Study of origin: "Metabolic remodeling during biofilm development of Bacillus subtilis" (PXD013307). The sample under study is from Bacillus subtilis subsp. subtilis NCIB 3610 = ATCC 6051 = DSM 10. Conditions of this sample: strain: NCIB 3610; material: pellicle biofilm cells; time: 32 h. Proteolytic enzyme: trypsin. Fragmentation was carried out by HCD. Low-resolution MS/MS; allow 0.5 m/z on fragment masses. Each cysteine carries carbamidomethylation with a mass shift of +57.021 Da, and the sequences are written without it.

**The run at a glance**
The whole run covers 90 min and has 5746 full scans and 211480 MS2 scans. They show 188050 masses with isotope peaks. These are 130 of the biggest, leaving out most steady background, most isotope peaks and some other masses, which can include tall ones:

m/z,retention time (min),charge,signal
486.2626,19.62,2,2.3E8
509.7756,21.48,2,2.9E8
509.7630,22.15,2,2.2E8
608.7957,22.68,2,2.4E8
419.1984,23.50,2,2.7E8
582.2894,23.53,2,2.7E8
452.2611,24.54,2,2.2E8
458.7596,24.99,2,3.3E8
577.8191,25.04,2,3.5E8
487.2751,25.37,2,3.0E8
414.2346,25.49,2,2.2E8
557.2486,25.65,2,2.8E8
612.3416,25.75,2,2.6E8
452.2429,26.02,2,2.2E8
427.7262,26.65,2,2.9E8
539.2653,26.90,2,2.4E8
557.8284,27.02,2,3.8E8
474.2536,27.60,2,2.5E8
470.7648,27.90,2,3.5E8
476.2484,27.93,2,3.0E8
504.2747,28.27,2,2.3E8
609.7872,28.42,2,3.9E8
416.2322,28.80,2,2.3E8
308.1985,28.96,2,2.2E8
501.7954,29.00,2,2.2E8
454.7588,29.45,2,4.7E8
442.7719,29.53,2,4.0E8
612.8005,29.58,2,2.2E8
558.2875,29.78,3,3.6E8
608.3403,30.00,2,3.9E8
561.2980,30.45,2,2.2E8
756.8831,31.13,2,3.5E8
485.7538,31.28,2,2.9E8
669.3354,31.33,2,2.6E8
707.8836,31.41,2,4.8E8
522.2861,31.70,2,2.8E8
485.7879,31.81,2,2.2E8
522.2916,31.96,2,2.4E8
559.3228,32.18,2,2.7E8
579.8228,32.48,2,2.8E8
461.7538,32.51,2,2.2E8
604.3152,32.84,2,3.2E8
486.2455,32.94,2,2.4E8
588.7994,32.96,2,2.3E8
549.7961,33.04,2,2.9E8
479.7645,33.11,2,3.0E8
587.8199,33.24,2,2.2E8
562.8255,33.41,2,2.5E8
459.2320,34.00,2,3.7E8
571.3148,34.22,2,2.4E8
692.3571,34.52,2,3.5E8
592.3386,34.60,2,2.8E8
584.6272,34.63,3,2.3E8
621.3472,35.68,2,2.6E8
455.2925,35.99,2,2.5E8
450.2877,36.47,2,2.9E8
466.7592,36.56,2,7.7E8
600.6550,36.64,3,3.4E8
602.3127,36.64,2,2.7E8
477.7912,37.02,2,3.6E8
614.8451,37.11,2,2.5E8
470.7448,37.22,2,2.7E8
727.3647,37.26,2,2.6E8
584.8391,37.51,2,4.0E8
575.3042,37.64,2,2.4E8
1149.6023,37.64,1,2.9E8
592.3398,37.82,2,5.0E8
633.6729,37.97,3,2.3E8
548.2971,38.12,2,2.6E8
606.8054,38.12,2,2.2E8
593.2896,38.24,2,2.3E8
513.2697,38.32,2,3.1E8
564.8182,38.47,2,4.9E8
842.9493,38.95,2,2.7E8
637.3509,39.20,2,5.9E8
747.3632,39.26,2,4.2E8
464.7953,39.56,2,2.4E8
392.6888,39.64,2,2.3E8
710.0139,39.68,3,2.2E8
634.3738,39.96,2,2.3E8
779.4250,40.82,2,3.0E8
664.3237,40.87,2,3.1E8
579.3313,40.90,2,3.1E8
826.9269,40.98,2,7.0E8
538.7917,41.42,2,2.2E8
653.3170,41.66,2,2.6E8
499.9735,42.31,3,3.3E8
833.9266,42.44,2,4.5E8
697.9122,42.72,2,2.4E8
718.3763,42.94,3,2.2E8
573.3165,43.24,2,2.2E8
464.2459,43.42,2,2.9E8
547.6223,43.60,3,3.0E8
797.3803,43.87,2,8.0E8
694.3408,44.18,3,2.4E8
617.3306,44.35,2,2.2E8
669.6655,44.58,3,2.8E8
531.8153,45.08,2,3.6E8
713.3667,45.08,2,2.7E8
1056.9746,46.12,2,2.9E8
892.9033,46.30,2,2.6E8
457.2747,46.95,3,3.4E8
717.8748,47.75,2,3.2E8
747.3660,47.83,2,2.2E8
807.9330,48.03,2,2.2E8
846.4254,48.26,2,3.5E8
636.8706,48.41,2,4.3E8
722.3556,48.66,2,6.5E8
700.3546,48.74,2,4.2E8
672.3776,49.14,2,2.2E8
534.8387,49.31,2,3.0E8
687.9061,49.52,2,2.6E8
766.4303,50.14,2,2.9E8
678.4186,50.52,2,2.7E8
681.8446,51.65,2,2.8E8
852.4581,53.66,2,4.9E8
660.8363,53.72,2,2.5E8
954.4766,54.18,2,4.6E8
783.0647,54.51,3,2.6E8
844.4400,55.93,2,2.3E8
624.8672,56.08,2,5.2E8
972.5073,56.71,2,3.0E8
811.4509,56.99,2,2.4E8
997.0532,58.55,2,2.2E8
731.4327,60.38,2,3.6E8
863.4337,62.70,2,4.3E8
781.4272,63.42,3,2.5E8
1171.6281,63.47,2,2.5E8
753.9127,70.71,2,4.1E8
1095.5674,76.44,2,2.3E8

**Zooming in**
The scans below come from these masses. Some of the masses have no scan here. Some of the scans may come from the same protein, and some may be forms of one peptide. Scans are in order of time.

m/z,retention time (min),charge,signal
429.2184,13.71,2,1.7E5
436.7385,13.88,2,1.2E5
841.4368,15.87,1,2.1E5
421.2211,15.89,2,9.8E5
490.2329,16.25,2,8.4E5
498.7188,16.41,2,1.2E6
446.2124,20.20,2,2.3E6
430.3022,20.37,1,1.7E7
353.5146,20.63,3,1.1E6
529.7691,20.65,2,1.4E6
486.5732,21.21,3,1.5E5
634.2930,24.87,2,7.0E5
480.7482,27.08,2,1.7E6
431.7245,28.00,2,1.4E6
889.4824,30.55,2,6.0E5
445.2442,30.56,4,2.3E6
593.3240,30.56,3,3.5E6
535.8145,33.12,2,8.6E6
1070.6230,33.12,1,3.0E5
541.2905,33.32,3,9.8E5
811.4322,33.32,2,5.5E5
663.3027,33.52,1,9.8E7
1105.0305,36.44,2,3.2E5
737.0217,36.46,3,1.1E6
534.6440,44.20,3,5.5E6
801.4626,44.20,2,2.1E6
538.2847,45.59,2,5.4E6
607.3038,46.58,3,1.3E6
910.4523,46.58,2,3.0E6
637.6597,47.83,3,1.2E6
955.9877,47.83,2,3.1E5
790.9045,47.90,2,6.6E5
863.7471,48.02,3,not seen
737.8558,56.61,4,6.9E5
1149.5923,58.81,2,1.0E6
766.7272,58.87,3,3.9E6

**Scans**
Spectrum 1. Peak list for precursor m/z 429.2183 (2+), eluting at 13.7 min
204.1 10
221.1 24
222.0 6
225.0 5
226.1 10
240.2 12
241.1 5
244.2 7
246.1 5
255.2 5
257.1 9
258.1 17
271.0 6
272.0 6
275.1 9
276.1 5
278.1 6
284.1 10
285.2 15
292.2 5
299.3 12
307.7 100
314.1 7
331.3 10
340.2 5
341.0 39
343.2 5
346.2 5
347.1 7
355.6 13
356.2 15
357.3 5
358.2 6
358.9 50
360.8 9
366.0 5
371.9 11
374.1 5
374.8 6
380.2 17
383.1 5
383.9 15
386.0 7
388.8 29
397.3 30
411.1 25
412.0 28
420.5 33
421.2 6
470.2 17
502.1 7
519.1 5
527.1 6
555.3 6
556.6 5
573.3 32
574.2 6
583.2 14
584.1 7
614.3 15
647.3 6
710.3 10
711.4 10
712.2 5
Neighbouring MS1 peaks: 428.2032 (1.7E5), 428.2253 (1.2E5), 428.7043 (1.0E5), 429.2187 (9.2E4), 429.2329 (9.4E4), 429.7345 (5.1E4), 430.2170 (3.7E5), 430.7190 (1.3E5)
Possible peptides:
* M(+15.99)HANIQK - 99%
Protein: Nitrite reductase [NAD(P)H] (nasD, P42435)
Assignments: 257.1: a2+ or y2-H2O+; 258.1: y2-NH3+; 275.1: y2+; 285.2: b2+; 356.2: b3+; 357.3: b3+ M+1; 420.5: parent-H2O++; 470.2: b4+; 573.3: y5+; 574.2: y5+ M+1; 583.2: b5+; 710.3: y6+; 711.4: b6+; 712.2: b6+ M+1

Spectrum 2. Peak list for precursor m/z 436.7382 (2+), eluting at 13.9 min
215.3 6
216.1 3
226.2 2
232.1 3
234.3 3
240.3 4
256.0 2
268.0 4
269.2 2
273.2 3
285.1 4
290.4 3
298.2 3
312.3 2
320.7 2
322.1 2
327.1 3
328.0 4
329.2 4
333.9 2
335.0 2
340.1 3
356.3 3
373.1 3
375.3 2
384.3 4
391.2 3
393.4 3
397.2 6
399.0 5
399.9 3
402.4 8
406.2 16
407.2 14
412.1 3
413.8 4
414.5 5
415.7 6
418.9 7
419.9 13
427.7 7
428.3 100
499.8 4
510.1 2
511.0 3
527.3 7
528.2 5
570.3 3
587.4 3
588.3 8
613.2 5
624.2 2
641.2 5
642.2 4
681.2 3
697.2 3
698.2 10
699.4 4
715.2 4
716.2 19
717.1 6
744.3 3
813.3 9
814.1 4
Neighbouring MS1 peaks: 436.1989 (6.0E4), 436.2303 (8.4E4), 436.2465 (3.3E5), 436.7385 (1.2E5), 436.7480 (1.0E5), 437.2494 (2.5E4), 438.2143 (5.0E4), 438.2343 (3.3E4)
Possible peptides:
* RQELNGR - 99%
Protein: Nitrite reductase [NAD(P)H] (nasD, P42435)
Assignments: 232.1: y2+; 268.0: b2-NH3+; 285.1: b2+; 397.2: b3-NH3+; 527.3: b4+; 570.3: y5-H2O+; 588.3: y5+; 698.2: b6+; 699.4: b6+ M+1; 716.2: y6+; 717.1: y6+ M+1

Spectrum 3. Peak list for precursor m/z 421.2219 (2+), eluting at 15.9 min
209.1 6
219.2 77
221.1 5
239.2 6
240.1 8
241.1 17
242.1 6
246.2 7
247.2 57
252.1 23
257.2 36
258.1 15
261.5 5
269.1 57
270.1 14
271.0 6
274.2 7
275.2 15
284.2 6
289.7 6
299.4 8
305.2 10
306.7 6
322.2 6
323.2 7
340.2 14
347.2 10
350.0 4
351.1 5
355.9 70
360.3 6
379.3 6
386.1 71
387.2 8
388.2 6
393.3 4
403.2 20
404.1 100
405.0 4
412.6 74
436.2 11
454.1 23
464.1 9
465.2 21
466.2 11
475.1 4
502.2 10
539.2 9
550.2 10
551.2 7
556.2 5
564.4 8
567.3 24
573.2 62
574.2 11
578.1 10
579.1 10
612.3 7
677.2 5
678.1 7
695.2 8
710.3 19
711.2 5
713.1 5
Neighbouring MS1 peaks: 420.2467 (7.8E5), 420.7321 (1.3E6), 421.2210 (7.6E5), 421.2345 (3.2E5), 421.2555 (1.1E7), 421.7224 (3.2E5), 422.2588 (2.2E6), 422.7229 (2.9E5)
Against scan 1, the neutral mass is about 15.99 Da lighter. The peaks in common include scan 1's y2+, y5+ and y6+. Moved by the same mass: that scan's b2+ to 269.1, b3+ to 340.2, b4+ to 454.1, b5+ to 567.3, b6+ to 695.2.
Possible peptides:
* MHANIQK - 99%
Protein: Nitrite reductase [NAD(P)H] (nasD, P42435)
Assignments: 241.1: a2+; 257.2: y2-H2O+; 269.1: b2+; 275.2: y2+; 322.2: b3-H2O+; 340.2: b3+; 355.9: y6++; 412.6: parent-H2O++; 436.2: b4-H2O+; 454.1: b4+; 502.2: y4+; 567.3: b5+; 573.2: y5+; 574.2: y5+ M+1; 695.2: b6+; 710.3: y6+; 711.2: y6+ M+1

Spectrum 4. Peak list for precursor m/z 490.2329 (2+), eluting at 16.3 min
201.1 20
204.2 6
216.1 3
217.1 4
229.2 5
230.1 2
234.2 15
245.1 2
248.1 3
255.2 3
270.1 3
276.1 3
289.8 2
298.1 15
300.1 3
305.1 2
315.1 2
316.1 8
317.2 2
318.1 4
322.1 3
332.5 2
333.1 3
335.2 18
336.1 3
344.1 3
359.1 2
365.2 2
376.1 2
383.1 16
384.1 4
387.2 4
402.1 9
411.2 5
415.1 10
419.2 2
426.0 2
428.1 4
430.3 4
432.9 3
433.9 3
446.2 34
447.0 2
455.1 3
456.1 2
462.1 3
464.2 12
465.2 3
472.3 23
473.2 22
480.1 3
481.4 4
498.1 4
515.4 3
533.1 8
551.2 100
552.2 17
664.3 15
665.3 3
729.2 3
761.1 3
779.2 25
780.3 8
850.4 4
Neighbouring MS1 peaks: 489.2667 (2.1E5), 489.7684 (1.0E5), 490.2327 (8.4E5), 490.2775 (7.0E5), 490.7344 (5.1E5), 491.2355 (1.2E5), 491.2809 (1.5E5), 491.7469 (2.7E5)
Possible peptides:
* EADISETSK - 99%
Protein: Nitrite reductase [NAD(P)H] (nasD, P42435)
Assignments: 201.1: b2+; 216.1: y2-H2O+; 217.1: y2-NH3+; 234.2: y2+; 298.1: b3-H2O+; 316.1: b3+; 318.1: y3-NH3+; 335.2: y3+; 411.2: b4-H2O+; 446.2: y4-H2O+; 447.0: y4-H2O+ M+1; 464.2: y4+; 465.2: y4+ M+1; 498.1: b5-H2O+; 533.1: y5-H2O+; 551.2: y5+; 552.2: y5+ M+1; 664.3: y6+; 665.3: y6+ M+1; 779.2: y7+; 780.3: y7+ M+1; 850.4: y8+

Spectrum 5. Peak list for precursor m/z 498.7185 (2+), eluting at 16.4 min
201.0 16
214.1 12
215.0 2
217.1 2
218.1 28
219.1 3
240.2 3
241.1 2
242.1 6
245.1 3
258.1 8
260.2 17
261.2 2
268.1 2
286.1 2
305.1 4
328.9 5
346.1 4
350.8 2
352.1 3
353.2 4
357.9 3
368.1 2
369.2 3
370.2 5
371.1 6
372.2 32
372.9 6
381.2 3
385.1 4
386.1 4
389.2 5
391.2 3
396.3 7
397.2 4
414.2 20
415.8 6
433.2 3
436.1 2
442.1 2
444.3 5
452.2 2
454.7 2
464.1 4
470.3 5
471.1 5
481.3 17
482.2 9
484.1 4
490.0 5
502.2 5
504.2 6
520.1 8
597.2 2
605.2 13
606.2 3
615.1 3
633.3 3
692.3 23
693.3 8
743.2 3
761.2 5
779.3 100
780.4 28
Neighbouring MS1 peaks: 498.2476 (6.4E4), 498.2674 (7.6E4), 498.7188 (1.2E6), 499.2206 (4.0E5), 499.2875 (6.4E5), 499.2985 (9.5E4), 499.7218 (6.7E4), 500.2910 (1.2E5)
Possible peptides:
* GCSSTDEIK - 99%
Protein: Nitrite reductase [NAD(P)H] (nasD, P42435)
Assignments: 218.1: b2+; 242.1: y2-H2O+; 260.2: y2+; 305.1: b3+; 371.1: y3-H2O+; 372.2: y3-NH3+; 389.2: y3+; 504.2: y4+; 605.2: y5+; 606.2: y5+ M+1; 692.3: y6+; 693.3: y6+ M+1; 779.3: y7+; 780.4: y7+ M+1

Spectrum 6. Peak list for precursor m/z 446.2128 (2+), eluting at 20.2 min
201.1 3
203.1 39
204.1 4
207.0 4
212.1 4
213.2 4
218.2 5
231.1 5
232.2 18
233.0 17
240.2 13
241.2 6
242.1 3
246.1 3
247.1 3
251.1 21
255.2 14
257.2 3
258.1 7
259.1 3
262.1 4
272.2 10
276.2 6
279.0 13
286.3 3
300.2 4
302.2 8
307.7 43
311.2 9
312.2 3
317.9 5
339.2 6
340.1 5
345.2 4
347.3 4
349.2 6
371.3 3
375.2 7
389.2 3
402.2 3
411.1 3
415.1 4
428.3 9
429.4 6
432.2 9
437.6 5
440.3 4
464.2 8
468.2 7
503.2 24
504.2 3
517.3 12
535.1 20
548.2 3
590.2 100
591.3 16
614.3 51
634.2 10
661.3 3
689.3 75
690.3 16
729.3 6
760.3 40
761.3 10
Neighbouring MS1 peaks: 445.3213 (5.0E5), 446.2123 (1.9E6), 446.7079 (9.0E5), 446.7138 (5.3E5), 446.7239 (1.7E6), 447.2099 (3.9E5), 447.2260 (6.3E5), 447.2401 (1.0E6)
Possible peptides:
* MAVSACPR - 99%
Protein: Nitrite reductase [NAD(P)H] (nasD, P42435)
Assignments: 203.1: b2+; 255.2: y2-NH3+; 272.2: y2+; 302.2: b3+; 389.2: b4+; 415.1: y3-NH3+; 432.2: y3+; 503.2: y4+; 504.2: y4+ M+1; 590.2: y5+; 591.3: y5+ M+1; 689.3: y6+; 690.3: y6+ M+1; 760.3: y7+; 761.3: y7+ M+1

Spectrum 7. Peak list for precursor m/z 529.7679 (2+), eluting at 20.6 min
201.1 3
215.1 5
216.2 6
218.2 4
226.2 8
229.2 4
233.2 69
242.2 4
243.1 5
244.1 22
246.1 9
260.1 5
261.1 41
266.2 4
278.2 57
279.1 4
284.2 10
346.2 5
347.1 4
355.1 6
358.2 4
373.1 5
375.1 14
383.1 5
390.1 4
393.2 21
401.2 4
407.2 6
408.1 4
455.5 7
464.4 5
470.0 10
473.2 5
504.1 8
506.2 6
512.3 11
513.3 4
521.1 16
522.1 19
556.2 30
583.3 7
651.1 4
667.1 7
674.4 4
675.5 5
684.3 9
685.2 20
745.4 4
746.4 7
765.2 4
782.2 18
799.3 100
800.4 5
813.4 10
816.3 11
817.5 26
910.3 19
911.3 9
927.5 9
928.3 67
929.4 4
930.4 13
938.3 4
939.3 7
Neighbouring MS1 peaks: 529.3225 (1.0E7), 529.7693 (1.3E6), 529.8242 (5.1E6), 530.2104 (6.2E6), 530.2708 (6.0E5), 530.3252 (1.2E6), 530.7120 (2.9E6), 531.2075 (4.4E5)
Possible peptides:
* MNETLSVHK - 90%
Protein: Nitrite reductase [NAD(P)H] (nasD, P42435)
Assignments: 229.2: b2-NH3+; 246.1: b2+; 266.2: y2-H2O+; 284.2: y2+; 358.2: b3-NH3+; 375.1: b3+; 383.1: y3+; 583.3: y5+; 684.3: y6+; 813.4: y7+; 927.5: y8+

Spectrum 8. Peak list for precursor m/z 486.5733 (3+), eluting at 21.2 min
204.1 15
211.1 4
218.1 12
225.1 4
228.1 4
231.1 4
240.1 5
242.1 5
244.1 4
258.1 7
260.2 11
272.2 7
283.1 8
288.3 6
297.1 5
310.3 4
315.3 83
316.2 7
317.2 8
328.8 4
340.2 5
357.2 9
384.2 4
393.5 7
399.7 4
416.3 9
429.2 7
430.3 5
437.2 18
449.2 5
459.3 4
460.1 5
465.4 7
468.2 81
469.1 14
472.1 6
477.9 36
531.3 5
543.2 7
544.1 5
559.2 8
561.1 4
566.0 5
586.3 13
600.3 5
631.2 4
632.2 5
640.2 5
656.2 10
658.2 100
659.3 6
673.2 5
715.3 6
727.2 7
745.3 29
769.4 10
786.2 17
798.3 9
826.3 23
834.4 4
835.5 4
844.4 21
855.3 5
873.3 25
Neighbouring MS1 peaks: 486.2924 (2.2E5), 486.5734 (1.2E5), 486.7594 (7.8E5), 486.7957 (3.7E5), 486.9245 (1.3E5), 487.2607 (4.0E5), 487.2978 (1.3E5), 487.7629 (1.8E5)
Possible peptides:
* M(+15.99)YGGVTNSTDLRK - 80%
Protein: Nitrite reductase [NAD(P)H] (nasD, P42435), if the peptide is right
Assignments: 283.1: a2+; 340.2: a3+; 416.3: y3+; 468.2: y8++; 531.3: y4+; 632.2: y5+; 656.2: y12++ or b12++; 826.3: b8+

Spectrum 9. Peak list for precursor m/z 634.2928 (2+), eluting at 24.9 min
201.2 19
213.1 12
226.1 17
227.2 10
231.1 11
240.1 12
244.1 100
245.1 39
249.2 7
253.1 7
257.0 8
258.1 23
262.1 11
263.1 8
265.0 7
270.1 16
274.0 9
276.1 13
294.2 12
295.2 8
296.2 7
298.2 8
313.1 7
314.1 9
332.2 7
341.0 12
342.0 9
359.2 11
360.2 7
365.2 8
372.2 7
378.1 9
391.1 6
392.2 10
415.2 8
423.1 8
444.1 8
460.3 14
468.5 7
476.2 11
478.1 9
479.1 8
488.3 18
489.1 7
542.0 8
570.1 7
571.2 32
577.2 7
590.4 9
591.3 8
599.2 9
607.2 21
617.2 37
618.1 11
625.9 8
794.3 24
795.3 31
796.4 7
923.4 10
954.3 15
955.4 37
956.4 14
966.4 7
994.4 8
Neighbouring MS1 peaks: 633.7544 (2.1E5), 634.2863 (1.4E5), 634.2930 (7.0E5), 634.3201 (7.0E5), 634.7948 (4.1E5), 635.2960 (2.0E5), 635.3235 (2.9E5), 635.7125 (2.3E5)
Possible peptides:
* EAICGCTTLSR - 99%
Protein: Nitrite reductase [NAD(P)H] (nasD, P42435)
Assignments: 201.2: b2+; 244.1: y2-H2O+; 262.1: y2+; 314.1: b3+; 476.2: y4+; 577.2: y5+; 794.3: y7+; 954.3: y8+

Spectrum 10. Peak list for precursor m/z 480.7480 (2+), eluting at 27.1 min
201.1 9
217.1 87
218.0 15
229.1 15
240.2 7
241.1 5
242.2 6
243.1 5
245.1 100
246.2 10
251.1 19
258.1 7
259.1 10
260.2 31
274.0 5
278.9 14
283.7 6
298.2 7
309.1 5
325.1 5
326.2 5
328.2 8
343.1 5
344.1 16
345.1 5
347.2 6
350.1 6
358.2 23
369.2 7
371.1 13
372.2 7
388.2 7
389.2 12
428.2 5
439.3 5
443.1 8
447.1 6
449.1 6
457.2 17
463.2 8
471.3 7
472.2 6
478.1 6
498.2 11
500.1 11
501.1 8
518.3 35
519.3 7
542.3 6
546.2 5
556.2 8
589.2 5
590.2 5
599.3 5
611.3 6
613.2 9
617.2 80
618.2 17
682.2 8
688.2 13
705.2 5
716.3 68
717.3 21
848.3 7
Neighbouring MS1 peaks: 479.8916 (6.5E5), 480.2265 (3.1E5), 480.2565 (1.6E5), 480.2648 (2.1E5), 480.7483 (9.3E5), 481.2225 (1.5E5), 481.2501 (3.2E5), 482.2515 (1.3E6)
Possible peptides:
* DEVVEEIK - 99%
Protein: Nitrite reductase [NAD(P)H] (nasD, P42435)
Assignments: 217.1: a2+; 242.2: y2-H2O+; 245.1: b2+; 260.2: y2+; 309.1: y5++; 326.2: b3-H2O+; 344.1: b3+; 371.1: y3-H2O+; 389.2: y3+; 443.1: b4+; 500.1: y4-H2O+; 518.3: y4+; 519.3: y4+ M+1; 599.3: y5-H2O+; 617.2: y5+; 618.2: y5+ M+1; 716.3: y6+; 717.3: y6+ M+1

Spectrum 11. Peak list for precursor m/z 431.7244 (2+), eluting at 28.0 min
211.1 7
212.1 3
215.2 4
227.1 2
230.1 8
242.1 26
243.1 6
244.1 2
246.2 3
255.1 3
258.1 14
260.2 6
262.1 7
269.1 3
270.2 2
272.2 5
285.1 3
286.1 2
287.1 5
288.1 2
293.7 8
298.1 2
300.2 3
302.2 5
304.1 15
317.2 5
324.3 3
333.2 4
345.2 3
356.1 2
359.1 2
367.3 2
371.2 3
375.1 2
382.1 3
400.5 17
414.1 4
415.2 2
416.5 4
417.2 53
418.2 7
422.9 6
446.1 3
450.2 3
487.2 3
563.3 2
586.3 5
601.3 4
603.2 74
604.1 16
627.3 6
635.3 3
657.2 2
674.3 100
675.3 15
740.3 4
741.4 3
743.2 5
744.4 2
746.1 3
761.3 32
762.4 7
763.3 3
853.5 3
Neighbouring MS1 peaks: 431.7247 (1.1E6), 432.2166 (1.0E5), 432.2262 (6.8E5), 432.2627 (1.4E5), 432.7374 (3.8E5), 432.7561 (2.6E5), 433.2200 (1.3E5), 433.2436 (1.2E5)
Possible peptides:
* TSAWLER - 99%
Protein: Nitrite reductase [NAD(P)H] (nasD, P42435)
Assignments: 242.1: b3-H2O+; 260.2: b3+; 287.1: y2-NH3+; 304.1: y2+; 417.2: y3+; 586.3: y4-NH3+; 603.2: y4+; 604.1: y4+ M+1; 674.3: y5+; 675.3: y5+ M+1; 761.3: y6+; 762.4: y6+ M+1

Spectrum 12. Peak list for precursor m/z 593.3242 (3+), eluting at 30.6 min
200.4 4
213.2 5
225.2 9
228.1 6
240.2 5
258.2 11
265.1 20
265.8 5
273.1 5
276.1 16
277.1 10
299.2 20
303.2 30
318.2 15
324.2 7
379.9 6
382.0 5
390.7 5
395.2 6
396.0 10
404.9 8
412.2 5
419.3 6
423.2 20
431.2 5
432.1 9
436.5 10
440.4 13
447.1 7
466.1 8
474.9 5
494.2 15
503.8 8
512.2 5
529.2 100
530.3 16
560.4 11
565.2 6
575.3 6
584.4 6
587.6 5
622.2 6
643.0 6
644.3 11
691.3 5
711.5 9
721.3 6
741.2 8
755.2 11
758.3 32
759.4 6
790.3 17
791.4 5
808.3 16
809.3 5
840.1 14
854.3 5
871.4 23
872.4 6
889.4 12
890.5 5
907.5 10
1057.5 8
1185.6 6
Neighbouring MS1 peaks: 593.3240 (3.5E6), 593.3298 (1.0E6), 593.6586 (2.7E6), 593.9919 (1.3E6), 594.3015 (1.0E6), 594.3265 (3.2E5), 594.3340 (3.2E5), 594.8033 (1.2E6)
Possible peptides:
* VGLSHVQSVLNDPEKR - 99%
Protein: Nitrite reductase [NAD(P)H] (nasD, P42435)
Assignments: 265.1: y4++; 303.2: y2+; 404.9: b8++; 432.1: y3+; 436.5: y7++; 494.2: b5+; 529.2: y4+; 530.3: y4+ M+1; 560.4: y15+++; 565.2: a6+; 575.3: b6-H2O+; 643.0: y11++; 644.3: y5+; 711.5: y12++; 721.3: b7+; 755.2: y13++; 758.3: y6+; 759.4: y6+ M+1; 790.3: b8-H2O+; 791.4: b8-H2O+ M+1; 808.3: b8+; 809.3: b8+ M+1; 840.1: y15++; 854.3: y7-NH3+; 871.4: y7+; 872.4: y7+ M+1; 889.4: b9-H2O+; 890.5: b9-H2O+ M+1; 907.5: b9+; 1057.5: y9+; 1185.6: y10+

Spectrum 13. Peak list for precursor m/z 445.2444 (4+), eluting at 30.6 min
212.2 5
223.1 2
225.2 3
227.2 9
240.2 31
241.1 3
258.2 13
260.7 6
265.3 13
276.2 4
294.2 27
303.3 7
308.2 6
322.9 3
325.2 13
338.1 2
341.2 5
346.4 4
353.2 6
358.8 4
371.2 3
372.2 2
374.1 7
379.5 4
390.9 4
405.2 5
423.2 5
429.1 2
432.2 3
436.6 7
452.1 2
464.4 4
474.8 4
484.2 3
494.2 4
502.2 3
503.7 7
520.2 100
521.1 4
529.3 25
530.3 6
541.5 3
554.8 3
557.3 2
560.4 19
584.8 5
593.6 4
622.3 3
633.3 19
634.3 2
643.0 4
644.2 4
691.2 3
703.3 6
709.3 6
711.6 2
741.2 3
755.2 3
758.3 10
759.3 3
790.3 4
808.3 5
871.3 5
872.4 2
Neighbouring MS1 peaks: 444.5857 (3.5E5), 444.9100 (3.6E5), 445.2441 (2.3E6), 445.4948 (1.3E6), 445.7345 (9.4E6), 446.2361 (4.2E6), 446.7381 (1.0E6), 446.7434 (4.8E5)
The same neutral mass as scan 12, at another charge and at about the same time. Shared peaks include scan 12's b5+, b8+, y2+, y3+, y4++, y5+, y6+ and y15+++.
Possible peptides:
* VGLSHVQSVLNDPEKR - 99%
Protein: Nitrite reductase [NAD(P)H] (nasD, P42435)
Assignments: 265.3: y4++; 303.3: y2+; 432.2: y3+; 494.2: b5+; 520.2: y9-H2O++; 529.3: y4+ or y9++; 560.4: y15+++; 644.2: y5+; 758.3: y6+; 759.3: y6+ M+1; 808.3: b8+

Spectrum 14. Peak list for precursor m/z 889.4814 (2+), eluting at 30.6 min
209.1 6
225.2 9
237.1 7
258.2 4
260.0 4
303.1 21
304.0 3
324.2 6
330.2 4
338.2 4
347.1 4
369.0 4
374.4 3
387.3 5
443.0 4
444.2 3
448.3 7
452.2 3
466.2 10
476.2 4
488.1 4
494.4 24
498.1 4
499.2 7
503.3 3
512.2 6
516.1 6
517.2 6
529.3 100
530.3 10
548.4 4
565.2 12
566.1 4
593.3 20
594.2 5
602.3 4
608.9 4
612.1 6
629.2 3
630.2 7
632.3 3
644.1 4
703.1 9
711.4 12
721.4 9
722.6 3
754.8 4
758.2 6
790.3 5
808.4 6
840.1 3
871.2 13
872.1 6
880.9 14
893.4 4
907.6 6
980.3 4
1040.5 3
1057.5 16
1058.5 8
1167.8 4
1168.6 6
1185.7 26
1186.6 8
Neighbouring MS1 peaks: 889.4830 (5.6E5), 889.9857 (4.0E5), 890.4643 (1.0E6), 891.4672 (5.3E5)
Same neutral mass as scan 13, at another charge and at about the same time. Shared peaks include scan 13's b5+, b8+, y2+, y5+ and y6+.
Possible peptides:
* VGLSHVQSVLNDPEKR - 99%
Protein: Nitrite reductase [NAD(P)H] (nasD, P42435)
Assignments: 303.1: y2+; 466.2: a5+; 476.2: b5-H2O+; 494.4: b5+; 512.2: y4-NH3+; 529.3: y4+; 530.3: y4+ M+1; 565.2: a6+; 593.3: b6+; 594.2: b6+ M+1; 644.1: y5+; 711.4: y12++; 721.4: b7+; 722.6: b7+ M+1; 758.2: y6+; 790.3: b8-H2O+; 808.4: b8+; 840.1: y15++; 871.2: y7+; 872.1: y7+ M+1; 907.6: b9+; 1040.5: y9-NH3+; 1057.5: y9+; 1058.5: y9+ M+1; 1168.6: y10-NH3+; 1185.7: y10+; 1186.6: y10+ M+1

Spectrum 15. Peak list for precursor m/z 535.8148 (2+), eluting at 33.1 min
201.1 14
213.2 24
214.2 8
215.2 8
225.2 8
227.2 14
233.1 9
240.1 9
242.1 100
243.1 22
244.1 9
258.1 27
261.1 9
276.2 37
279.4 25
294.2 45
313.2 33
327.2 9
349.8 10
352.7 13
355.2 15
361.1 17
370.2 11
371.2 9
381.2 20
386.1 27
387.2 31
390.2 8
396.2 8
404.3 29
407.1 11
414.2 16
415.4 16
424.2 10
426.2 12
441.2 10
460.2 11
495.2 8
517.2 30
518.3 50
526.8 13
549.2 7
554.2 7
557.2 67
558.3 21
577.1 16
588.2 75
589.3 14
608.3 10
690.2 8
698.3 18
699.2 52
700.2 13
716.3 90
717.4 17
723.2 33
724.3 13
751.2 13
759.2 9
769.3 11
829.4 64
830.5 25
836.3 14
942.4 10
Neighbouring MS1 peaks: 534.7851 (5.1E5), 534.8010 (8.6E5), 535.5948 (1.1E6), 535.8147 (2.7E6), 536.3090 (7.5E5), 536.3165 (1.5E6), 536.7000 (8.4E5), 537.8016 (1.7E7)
Possible peptides:
* GAIIQAIQEK - 99%
Protein: Nitrite reductase [NAD(P)H] (nasD, P42435)
Assignments: 242.1: b3+; 276.2: y2+; 327.2: a4+; 355.2: b4+; 386.1: y3-H2O+; 387.2: y3-NH3+; 404.3: y3+; 415.4: y7++; 517.2: y4+; 526.8: parent-H2O++; 554.2: b6+; 588.2: y5+; 589.3: y5+ M+1; 716.3: y6+; 717.4: y6+ M+1; 829.4: y7+; 830.5: y7+ M+1; 942.4: y8+

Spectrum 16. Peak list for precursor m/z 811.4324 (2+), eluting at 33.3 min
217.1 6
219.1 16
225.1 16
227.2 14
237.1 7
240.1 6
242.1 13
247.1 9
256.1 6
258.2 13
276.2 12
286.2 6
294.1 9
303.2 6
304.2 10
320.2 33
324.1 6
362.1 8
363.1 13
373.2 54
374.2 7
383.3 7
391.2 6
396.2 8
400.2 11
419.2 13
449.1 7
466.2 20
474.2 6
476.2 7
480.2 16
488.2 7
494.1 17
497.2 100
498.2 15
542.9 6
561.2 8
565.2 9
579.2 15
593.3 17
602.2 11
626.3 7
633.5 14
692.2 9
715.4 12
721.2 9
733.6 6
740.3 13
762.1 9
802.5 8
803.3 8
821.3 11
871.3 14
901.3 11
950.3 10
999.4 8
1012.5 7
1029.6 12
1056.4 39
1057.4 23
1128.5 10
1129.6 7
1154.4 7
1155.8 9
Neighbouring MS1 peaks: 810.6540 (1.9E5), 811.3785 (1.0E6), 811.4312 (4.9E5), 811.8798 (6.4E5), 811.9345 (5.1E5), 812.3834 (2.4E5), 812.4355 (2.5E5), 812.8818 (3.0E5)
Compared with scan 14, the neutral mass is about 156.10 Da lighter. The peaks in common include that scan's b5+, b6+ and b7+. Shifted by that mass: scan 14's y4+ to 373.2 (y3+ here), y5+ to 488.2 (y4+ here), y6+ to 602.2 (y5+ here), y7+ to 715.4 (y6+ here), y9+ to 901.3 (y8+ here).
Possible peptides:
* VGLSHVQSVLNDPEK - 99%
Protein: Nitrite reductase [NAD(P)H] (nasD, P42435)
Assignments: 242.1: a3+; 258.2: y2-H2O+; 276.2: y2+; 373.2: y3+; 374.2: y3+ M+1; 466.2: a5+; 476.2: b5-H2O+; 488.2: y4+; 494.1: b5+; 565.2: a6+ or y10++; 593.3: b6+; 602.2: y5+; 633.5: y11++; 715.4: y6+; 721.2: b7+; 733.6: y13++; 762.1: y14++; 802.5: parent-H2O++; 901.3: y8+; 1012.5: y9-NH3+; 1029.6: y9+; 1128.5: y10+; 1129.6: y10+ M+1

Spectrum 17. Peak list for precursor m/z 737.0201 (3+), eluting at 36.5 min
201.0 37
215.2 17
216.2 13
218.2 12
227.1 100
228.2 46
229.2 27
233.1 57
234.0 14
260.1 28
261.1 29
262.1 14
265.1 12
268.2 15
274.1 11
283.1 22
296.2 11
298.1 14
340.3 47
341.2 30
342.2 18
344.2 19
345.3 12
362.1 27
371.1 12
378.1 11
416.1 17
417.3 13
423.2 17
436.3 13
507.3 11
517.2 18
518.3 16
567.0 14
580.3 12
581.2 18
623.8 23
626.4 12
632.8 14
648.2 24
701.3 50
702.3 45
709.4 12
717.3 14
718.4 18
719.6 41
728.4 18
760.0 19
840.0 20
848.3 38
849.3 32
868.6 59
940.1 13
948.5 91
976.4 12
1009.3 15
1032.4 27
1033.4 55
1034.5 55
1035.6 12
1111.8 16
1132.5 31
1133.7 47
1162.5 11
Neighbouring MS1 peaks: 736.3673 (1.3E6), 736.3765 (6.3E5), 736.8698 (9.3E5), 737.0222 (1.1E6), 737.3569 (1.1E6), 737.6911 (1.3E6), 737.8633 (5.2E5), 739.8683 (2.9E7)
Possible peptides:
* EAICGCTTLSRDEVVEEIK - 99%
Protein: Nitrite reductase [NAD(P)H] (nasD, P42435)
Assignments: 201.0: b2+; 260.1: y2+; 296.2: b3-H2O+; 371.1: y3-H2O+; 423.2: y7++; 507.3: y13+++; 632.8: y16+++; 709.4: y12++; 760.0: y13++; 840.0: y14++; 868.6: y15++; 948.5: y16++

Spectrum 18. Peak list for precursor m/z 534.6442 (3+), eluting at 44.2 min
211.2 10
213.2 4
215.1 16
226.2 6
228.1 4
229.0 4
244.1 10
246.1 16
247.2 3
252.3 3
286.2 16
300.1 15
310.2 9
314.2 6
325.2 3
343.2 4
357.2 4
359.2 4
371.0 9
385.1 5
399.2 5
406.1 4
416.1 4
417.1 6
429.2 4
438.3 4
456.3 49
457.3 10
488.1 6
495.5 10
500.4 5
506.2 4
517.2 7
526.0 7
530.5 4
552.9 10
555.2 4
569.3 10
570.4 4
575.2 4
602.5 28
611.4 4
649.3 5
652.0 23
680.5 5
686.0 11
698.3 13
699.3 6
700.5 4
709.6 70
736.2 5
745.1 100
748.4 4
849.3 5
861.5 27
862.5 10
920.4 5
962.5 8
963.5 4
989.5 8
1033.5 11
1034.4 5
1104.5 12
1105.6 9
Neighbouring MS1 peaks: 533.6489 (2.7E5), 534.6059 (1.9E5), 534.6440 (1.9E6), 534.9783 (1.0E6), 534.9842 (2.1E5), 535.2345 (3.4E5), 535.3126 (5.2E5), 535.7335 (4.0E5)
Possible peptides:
* IADVVDKYEIPLVK - 99%
Protein: Nitrite reductase [NAD(P)H] (nasD, P42435)
Assignments: 228.1: y2-H2O+; 246.1: y2+; 300.1: b3+; 359.2: y3+; 399.2: b4+; 438.3: y4-H2O+; 456.3: y4+; 457.3: y4+ M+1; 495.5: y8++; 517.2: b9++; 552.9: y9++; 569.3: y5+; 570.4: y5+ M+1; 602.5: y10++; 652.0: y11++; 680.5: y6-H2O+; 698.3: y6+; 699.3: y6+ M+1; 709.6: y12++; 745.1: y13++; 861.5: y7+; 862.5: y7+ M+1; 989.5: y8+; 1033.5: b9+; 1034.4: b9+ M+1; 1104.5: y9+; 1105.6: y9+ M+1

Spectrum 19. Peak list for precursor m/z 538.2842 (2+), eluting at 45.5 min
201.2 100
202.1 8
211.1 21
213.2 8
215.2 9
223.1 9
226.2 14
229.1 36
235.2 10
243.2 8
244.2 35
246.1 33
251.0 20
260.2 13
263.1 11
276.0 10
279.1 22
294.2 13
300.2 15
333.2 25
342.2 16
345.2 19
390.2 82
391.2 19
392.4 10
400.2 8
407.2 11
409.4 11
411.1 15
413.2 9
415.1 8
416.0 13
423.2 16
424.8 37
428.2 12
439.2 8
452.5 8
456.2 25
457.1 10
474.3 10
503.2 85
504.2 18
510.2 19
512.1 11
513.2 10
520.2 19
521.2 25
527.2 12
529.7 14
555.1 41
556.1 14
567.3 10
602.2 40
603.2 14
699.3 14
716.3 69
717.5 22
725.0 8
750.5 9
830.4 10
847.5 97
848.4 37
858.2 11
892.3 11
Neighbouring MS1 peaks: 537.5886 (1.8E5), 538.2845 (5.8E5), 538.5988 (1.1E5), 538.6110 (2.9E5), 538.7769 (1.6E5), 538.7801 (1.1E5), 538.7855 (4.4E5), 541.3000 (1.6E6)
Possible peptides:
* EVMNVLGWK - 99%
Protein: Nitrite reductase [NAD(P)H] (nasD, P42435)
Assignments: 201.2: a2+; 211.1: b2-H2O+; 229.1: b2+; 333.2: y2+; 342.2: b3-H2O+; 390.2: y3+; 391.2: y3+ M+1; 456.2: b4-H2O+; 474.3: b4+; 503.2: y4+; 504.2: y4+ M+1; 555.1: b5-H2O+; 556.1: b5-H2O+ M+1; 602.2: y5+; 603.2: y5+ M+1; 716.3: y6+; 717.5: y6+ M+1; 847.5: y7+; 848.4: y7+ M+1

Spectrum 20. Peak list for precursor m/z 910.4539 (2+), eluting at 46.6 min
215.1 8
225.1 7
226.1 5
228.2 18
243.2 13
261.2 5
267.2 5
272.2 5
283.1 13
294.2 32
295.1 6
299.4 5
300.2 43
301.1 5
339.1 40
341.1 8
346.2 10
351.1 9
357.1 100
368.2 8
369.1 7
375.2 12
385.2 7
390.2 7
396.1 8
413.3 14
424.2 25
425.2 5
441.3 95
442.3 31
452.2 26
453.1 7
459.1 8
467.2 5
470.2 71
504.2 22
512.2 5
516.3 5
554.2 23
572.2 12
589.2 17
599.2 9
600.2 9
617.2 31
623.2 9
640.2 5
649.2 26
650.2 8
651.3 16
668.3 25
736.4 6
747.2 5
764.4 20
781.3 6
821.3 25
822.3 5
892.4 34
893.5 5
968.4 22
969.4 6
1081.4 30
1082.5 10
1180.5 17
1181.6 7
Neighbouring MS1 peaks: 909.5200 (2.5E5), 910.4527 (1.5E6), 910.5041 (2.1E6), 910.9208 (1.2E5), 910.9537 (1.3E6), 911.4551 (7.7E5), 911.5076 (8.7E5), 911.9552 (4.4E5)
Possible peptides:
* GNQIVGAVLFGDSSEGNR - 99%
Protein: Nitrite reductase [NAD(P)H] (nasD, P42435)
Assignments: 283.1: b3-NH3+; 300.2: b3+; 346.2: y3+; 385.2: a4+; 396.1: b4-NH3+; 413.3: b4+; 512.2: b5+; 623.2: b7-NH3+; 640.2: b7+; 649.2: y6+; 650.2: y6+ M+1; 747.2: y7-NH3+; 764.4: y7+; 821.3: y8+; 822.3: y8+ M+1; 968.4: y9+; 969.4: y9+ M+1; 1081.4: y10+; 1082.5: y10+ M+1; 1180.5: y11+; 1181.6: y11+ M+1

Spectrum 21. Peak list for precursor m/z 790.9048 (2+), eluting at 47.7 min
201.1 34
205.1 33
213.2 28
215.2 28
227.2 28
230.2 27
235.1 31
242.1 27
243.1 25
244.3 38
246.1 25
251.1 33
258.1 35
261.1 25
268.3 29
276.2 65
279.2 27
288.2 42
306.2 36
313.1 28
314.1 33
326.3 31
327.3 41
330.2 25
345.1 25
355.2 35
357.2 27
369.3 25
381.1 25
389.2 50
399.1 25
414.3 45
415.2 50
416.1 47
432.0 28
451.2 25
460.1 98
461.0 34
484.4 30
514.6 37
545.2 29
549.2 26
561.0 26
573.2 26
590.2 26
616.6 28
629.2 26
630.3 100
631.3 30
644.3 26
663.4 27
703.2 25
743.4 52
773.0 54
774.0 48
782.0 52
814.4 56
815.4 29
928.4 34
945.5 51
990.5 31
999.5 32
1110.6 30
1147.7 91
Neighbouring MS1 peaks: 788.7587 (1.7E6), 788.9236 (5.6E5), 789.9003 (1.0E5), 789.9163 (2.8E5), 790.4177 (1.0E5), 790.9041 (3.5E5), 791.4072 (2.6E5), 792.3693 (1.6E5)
Possible peptides:
* FGTQDSMALGIALEK - 99%
Protein: Nitrite reductase [NAD(P)H] (nasD, P42435)
Assignments: 205.1: b2+; 276.2: y2+; 306.2: b3+; 389.2: y3+; 460.1: y4+; 461.0: y4+ M+1; 549.2: b5+; 573.2: y5+; 630.3: y6+; 631.3: y6+ M+1; 743.4: y7+; 782.0: parent-H2O++; 814.4: y8+; 815.4: y8+ M+1; 945.5: y9+; 1147.7: y11+

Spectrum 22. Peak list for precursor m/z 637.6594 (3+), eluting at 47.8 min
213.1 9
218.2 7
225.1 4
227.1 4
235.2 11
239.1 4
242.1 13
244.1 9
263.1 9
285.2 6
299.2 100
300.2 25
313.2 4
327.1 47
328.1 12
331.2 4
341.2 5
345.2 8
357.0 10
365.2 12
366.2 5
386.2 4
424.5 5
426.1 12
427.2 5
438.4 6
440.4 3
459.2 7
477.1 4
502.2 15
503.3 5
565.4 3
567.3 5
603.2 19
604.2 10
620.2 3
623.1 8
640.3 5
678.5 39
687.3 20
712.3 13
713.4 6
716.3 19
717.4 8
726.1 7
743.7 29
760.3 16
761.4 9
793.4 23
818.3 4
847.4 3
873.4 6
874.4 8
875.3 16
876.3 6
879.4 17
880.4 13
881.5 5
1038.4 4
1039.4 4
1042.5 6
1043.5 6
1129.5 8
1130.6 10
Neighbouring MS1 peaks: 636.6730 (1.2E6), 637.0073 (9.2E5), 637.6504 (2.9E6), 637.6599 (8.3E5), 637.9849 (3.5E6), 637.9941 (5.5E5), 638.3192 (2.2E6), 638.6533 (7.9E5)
Possible peptides:
* CRPALNYYLGMINPTK - 99%
Protein: Nitrite reductase [NAD(P)H] (nasD, P42435)
Assignments: 299.2: b2-H2O+ or b5++; 327.1: y3-H2O+; 345.2: y3+; 357.0: b6++; 386.2: a3+; 459.2: y4+; 712.3: b6+; 713.4: b6+ M+1; 760.3: y7+; 761.4: y7+ M+1; 873.4: y8+; 875.3: b7+; 876.3: b7+ M+1; 1038.4: b8+

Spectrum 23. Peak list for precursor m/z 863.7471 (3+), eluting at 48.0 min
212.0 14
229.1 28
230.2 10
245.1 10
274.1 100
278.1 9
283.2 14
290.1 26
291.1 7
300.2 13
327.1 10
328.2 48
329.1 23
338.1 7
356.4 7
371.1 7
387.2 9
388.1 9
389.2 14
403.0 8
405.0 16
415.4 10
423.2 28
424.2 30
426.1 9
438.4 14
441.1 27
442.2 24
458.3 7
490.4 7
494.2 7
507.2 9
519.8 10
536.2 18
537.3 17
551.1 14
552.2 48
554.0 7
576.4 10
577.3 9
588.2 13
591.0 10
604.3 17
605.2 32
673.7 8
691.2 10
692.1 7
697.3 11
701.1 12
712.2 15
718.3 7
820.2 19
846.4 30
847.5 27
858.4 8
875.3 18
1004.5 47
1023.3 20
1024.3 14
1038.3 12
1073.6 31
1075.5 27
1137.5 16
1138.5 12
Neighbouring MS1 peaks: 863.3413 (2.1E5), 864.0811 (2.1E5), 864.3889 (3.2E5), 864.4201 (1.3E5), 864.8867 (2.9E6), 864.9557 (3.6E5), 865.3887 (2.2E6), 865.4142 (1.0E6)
Against scan 22, this peptide measures about 678.26 Da heavier. Shared peaks include that scan's b6+, b7+ and b8+. Moved by the same mass: that scan's y3+ to 1023.3 (y8+ here), y4+ to 1137.5 (y9+ here).
Possible peptides:
* CRPALNYYLGMINPTKYEDDR - 98%
Protein: Nitrite reductase [NAD(P)H] (nasD, P42435)
Assignments: 290.1: y2+; 388.1: y3-NH3+; 405.0: y3+; 438.4: b7++; 519.8: b8++; 576.4: b9++; 605.2: b10++; 691.2: y11++; 697.3: y5+; 712.2: b6+; 875.3: b7+; 1023.3: y8+; 1024.3: y8+ M+1; 1038.3: b8+; 1137.5: y9+; 1138.5: y9+ M+1

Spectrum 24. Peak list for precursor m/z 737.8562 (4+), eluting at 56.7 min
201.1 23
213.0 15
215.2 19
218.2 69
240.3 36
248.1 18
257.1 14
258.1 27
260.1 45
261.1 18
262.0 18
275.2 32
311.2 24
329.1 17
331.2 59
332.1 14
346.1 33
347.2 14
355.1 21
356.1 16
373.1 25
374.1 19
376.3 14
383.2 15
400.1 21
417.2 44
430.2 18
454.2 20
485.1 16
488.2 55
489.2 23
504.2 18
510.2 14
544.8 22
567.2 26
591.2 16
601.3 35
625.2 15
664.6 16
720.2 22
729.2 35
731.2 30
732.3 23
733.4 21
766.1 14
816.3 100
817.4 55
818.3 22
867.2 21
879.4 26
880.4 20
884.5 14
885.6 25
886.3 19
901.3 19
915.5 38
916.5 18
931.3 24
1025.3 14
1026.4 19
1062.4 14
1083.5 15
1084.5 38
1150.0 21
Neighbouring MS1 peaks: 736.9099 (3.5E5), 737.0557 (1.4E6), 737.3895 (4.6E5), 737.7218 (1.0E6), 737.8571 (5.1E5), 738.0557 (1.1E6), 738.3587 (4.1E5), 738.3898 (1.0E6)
Possible peptides:
* SCGGCKPLVEEILQHTLGSDFDASAQK picked at isotope +1 - 80%
Protein: Nitrite reductase [NAD(P)H] (nasD, P42435), if the peptide is right
Assignments: 248.1: b2+; 257.1: y2-H2O+; 258.1: y2-NH3+; 275.2: y2+; 329.1: y3-NH3+; 346.1: y3+; 504.2: y5+; 544.8: b10++; 729.2: b7-H2O+; 1150.0: y21++

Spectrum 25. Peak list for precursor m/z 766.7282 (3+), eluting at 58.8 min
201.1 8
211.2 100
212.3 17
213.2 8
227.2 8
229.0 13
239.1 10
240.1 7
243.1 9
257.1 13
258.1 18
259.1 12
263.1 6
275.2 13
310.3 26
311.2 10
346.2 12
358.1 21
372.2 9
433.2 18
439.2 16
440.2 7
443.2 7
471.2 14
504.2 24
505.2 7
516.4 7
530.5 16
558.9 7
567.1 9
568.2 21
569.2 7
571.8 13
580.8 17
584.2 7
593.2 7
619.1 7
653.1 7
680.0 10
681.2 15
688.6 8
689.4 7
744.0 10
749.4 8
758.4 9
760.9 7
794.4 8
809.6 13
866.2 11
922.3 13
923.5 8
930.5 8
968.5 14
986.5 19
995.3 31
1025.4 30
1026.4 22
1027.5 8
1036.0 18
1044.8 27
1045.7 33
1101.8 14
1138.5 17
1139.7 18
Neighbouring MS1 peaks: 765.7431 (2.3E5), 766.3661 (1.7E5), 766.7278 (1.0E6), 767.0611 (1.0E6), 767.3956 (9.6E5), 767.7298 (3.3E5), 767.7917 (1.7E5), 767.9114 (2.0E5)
Possible peptides:
* PLVEEILQHTLGSDFDASAQK - 99%
Protein: Nitrite reductase [NAD(P)H] (nasD, P42435)
Assignments: 211.2: b2+; 257.1: y2-H2O+; 258.1: y2-NH3+; 275.2: y2+; 310.3: b3+ or y6++; 346.2: y3+; 433.2: y4+; 439.2: b4+; 440.2: b4+ M+1; 504.2: y5+; 505.2: y5+ M+1; 530.5: b9++; 568.2: b5+; 569.2: b5+ M+1; 571.8: b10-H2O++ or y16-H2O+++; 580.8: b10++; 619.1: y6+; 681.2: b6+; 749.4: y7-NH3+; 760.9: parent-H2O+++; 794.4: b7+; 809.6: y15++; 866.2: y16++; 930.5: y17++; 995.3: y18++; 1025.4: y10+; 1026.4: y10+ M+1; 1044.8: y19++; 1138.5: y11+

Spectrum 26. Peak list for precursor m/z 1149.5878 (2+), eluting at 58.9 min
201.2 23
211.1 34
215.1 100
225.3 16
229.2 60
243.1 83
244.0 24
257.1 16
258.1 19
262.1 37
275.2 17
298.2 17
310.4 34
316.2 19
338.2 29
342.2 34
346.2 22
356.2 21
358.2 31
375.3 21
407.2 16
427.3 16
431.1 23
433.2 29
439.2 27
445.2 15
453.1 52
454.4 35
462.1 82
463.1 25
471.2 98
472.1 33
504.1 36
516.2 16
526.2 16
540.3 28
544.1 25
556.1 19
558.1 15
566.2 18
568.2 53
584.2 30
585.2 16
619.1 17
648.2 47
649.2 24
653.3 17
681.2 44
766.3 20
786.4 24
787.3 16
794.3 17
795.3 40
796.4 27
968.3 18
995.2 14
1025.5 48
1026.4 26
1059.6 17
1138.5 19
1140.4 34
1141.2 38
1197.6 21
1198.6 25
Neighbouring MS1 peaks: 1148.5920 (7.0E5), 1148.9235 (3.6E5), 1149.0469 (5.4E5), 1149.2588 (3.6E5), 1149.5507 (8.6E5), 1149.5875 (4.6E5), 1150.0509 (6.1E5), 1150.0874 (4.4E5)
The same neutral mass as scan 25, in a different charge state and at about the same time. Recurring here: scan 25's y2+, y3+, y4+, y5+, y6+, y10+, y11+ and y18++.
Possible peptides:
* PLVEEILQHTLGSDFDASAQK - 99%
Protein: Nitrite reductase [NAD(P)H] (nasD, P42435)
Assignments: 211.1: b2+; 257.1: y2-H2O+; 258.1: y2-NH3+; 275.2: y2+; 310.4: b3+; 346.2: y3+; 433.2: y4+; 439.2: b4+; 504.1: y5+; 540.3: a5+; 568.2: b5+; 619.1: y6+; 653.3: a6+; 681.2: b6+; 766.3: y7+; 794.3: b7+; 968.3: y9+; 995.2: y18++; 1025.5: y10+; 1026.4: y10+ M+1; 1059.6: b9+; 1138.5: y11+; 1140.4: parent-H2O++

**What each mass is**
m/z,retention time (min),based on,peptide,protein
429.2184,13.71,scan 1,M(+15.99)HANIQK,nasD
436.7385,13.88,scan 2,RQELNGR,nasD
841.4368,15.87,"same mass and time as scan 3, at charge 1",MHANIQK,nasD
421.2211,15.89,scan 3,MHANIQK,nasD
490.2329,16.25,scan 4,EADISETSK,nasD
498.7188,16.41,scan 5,GCSSTDEIK,nasD
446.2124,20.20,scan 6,MAVSACPR,nasD
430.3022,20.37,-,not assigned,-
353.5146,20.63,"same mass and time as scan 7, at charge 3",MNETLSVHK,nasD
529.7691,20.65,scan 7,MNETLSVHK,nasD
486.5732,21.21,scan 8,M(+15.99)YGGVTNSTDLRK (uncertain),"nasD, if the peptide is right"
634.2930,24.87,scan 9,EAICGCTTLSR,nasD
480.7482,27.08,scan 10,DEVVEEIK,nasD
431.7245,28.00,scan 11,TSAWLER,nasD
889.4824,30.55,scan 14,VGLSHVQSVLNDPEKR,nasD
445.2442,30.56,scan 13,VGLSHVQSVLNDPEKR,nasD
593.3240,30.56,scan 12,VGLSHVQSVLNDPEKR,nasD
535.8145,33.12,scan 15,GAIIQAIQEK,nasD
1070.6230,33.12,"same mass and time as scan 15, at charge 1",GAIIQAIQEK,nasD
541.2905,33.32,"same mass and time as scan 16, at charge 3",VGLSHVQSVLNDPEK,nasD
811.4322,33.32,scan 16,VGLSHVQSVLNDPEK,nasD
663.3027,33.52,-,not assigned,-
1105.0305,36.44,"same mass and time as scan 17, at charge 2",EAICGCTTLSRDEVVEEIK,nasD
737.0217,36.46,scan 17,EAICGCTTLSRDEVVEEIK,nasD
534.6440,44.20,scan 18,IADVVDKYEIPLVK,nasD
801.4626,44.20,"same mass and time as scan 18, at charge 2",IADVVDKYEIPLVK,nasD
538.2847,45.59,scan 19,EVMNVLGWK,nasD
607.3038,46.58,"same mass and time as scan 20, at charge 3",GNQIVGAVLFGDSSEGNR,nasD
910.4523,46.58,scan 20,GNQIVGAVLFGDSSEGNR,nasD
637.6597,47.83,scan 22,CRPALNYYLGMINPTK,nasD
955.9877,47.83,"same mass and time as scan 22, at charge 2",CRPALNYYLGMINPTK,nasD
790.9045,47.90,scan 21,FGTQDSMALGIALEK,nasD
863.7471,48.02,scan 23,CRPALNYYLGMINPTKYEDDR,nasD
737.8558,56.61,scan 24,SCGGCKPLVEEILQHTLGSDFDASAQK picked at isotope +1 (uncertain),"nasD, if the peptide is right"
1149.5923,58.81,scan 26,PLVEEILQHTLGSDFDASAQK,nasD
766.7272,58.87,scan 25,PLVEEILQHTLGSDFDASAQK,nasD

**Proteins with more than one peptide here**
- Scans 1, 2, 3, 4, 5, 6, 7, 9, 10, 11, 12, 13, 14, 15, 16, 17, 18, 19, 20, 21, 22, 23, 25 and 26: 20 peptides of Nitrite reductase [NAD(P)H] (nasD, P42435). These scans cover residues 359-376, 384-392, 426-444, 458-497, 506-514, 522-542, 551-557, 580-593, 643-657, 670-677 and 744-781 of its 805 residues. Scans 8 and 24 may belong here too.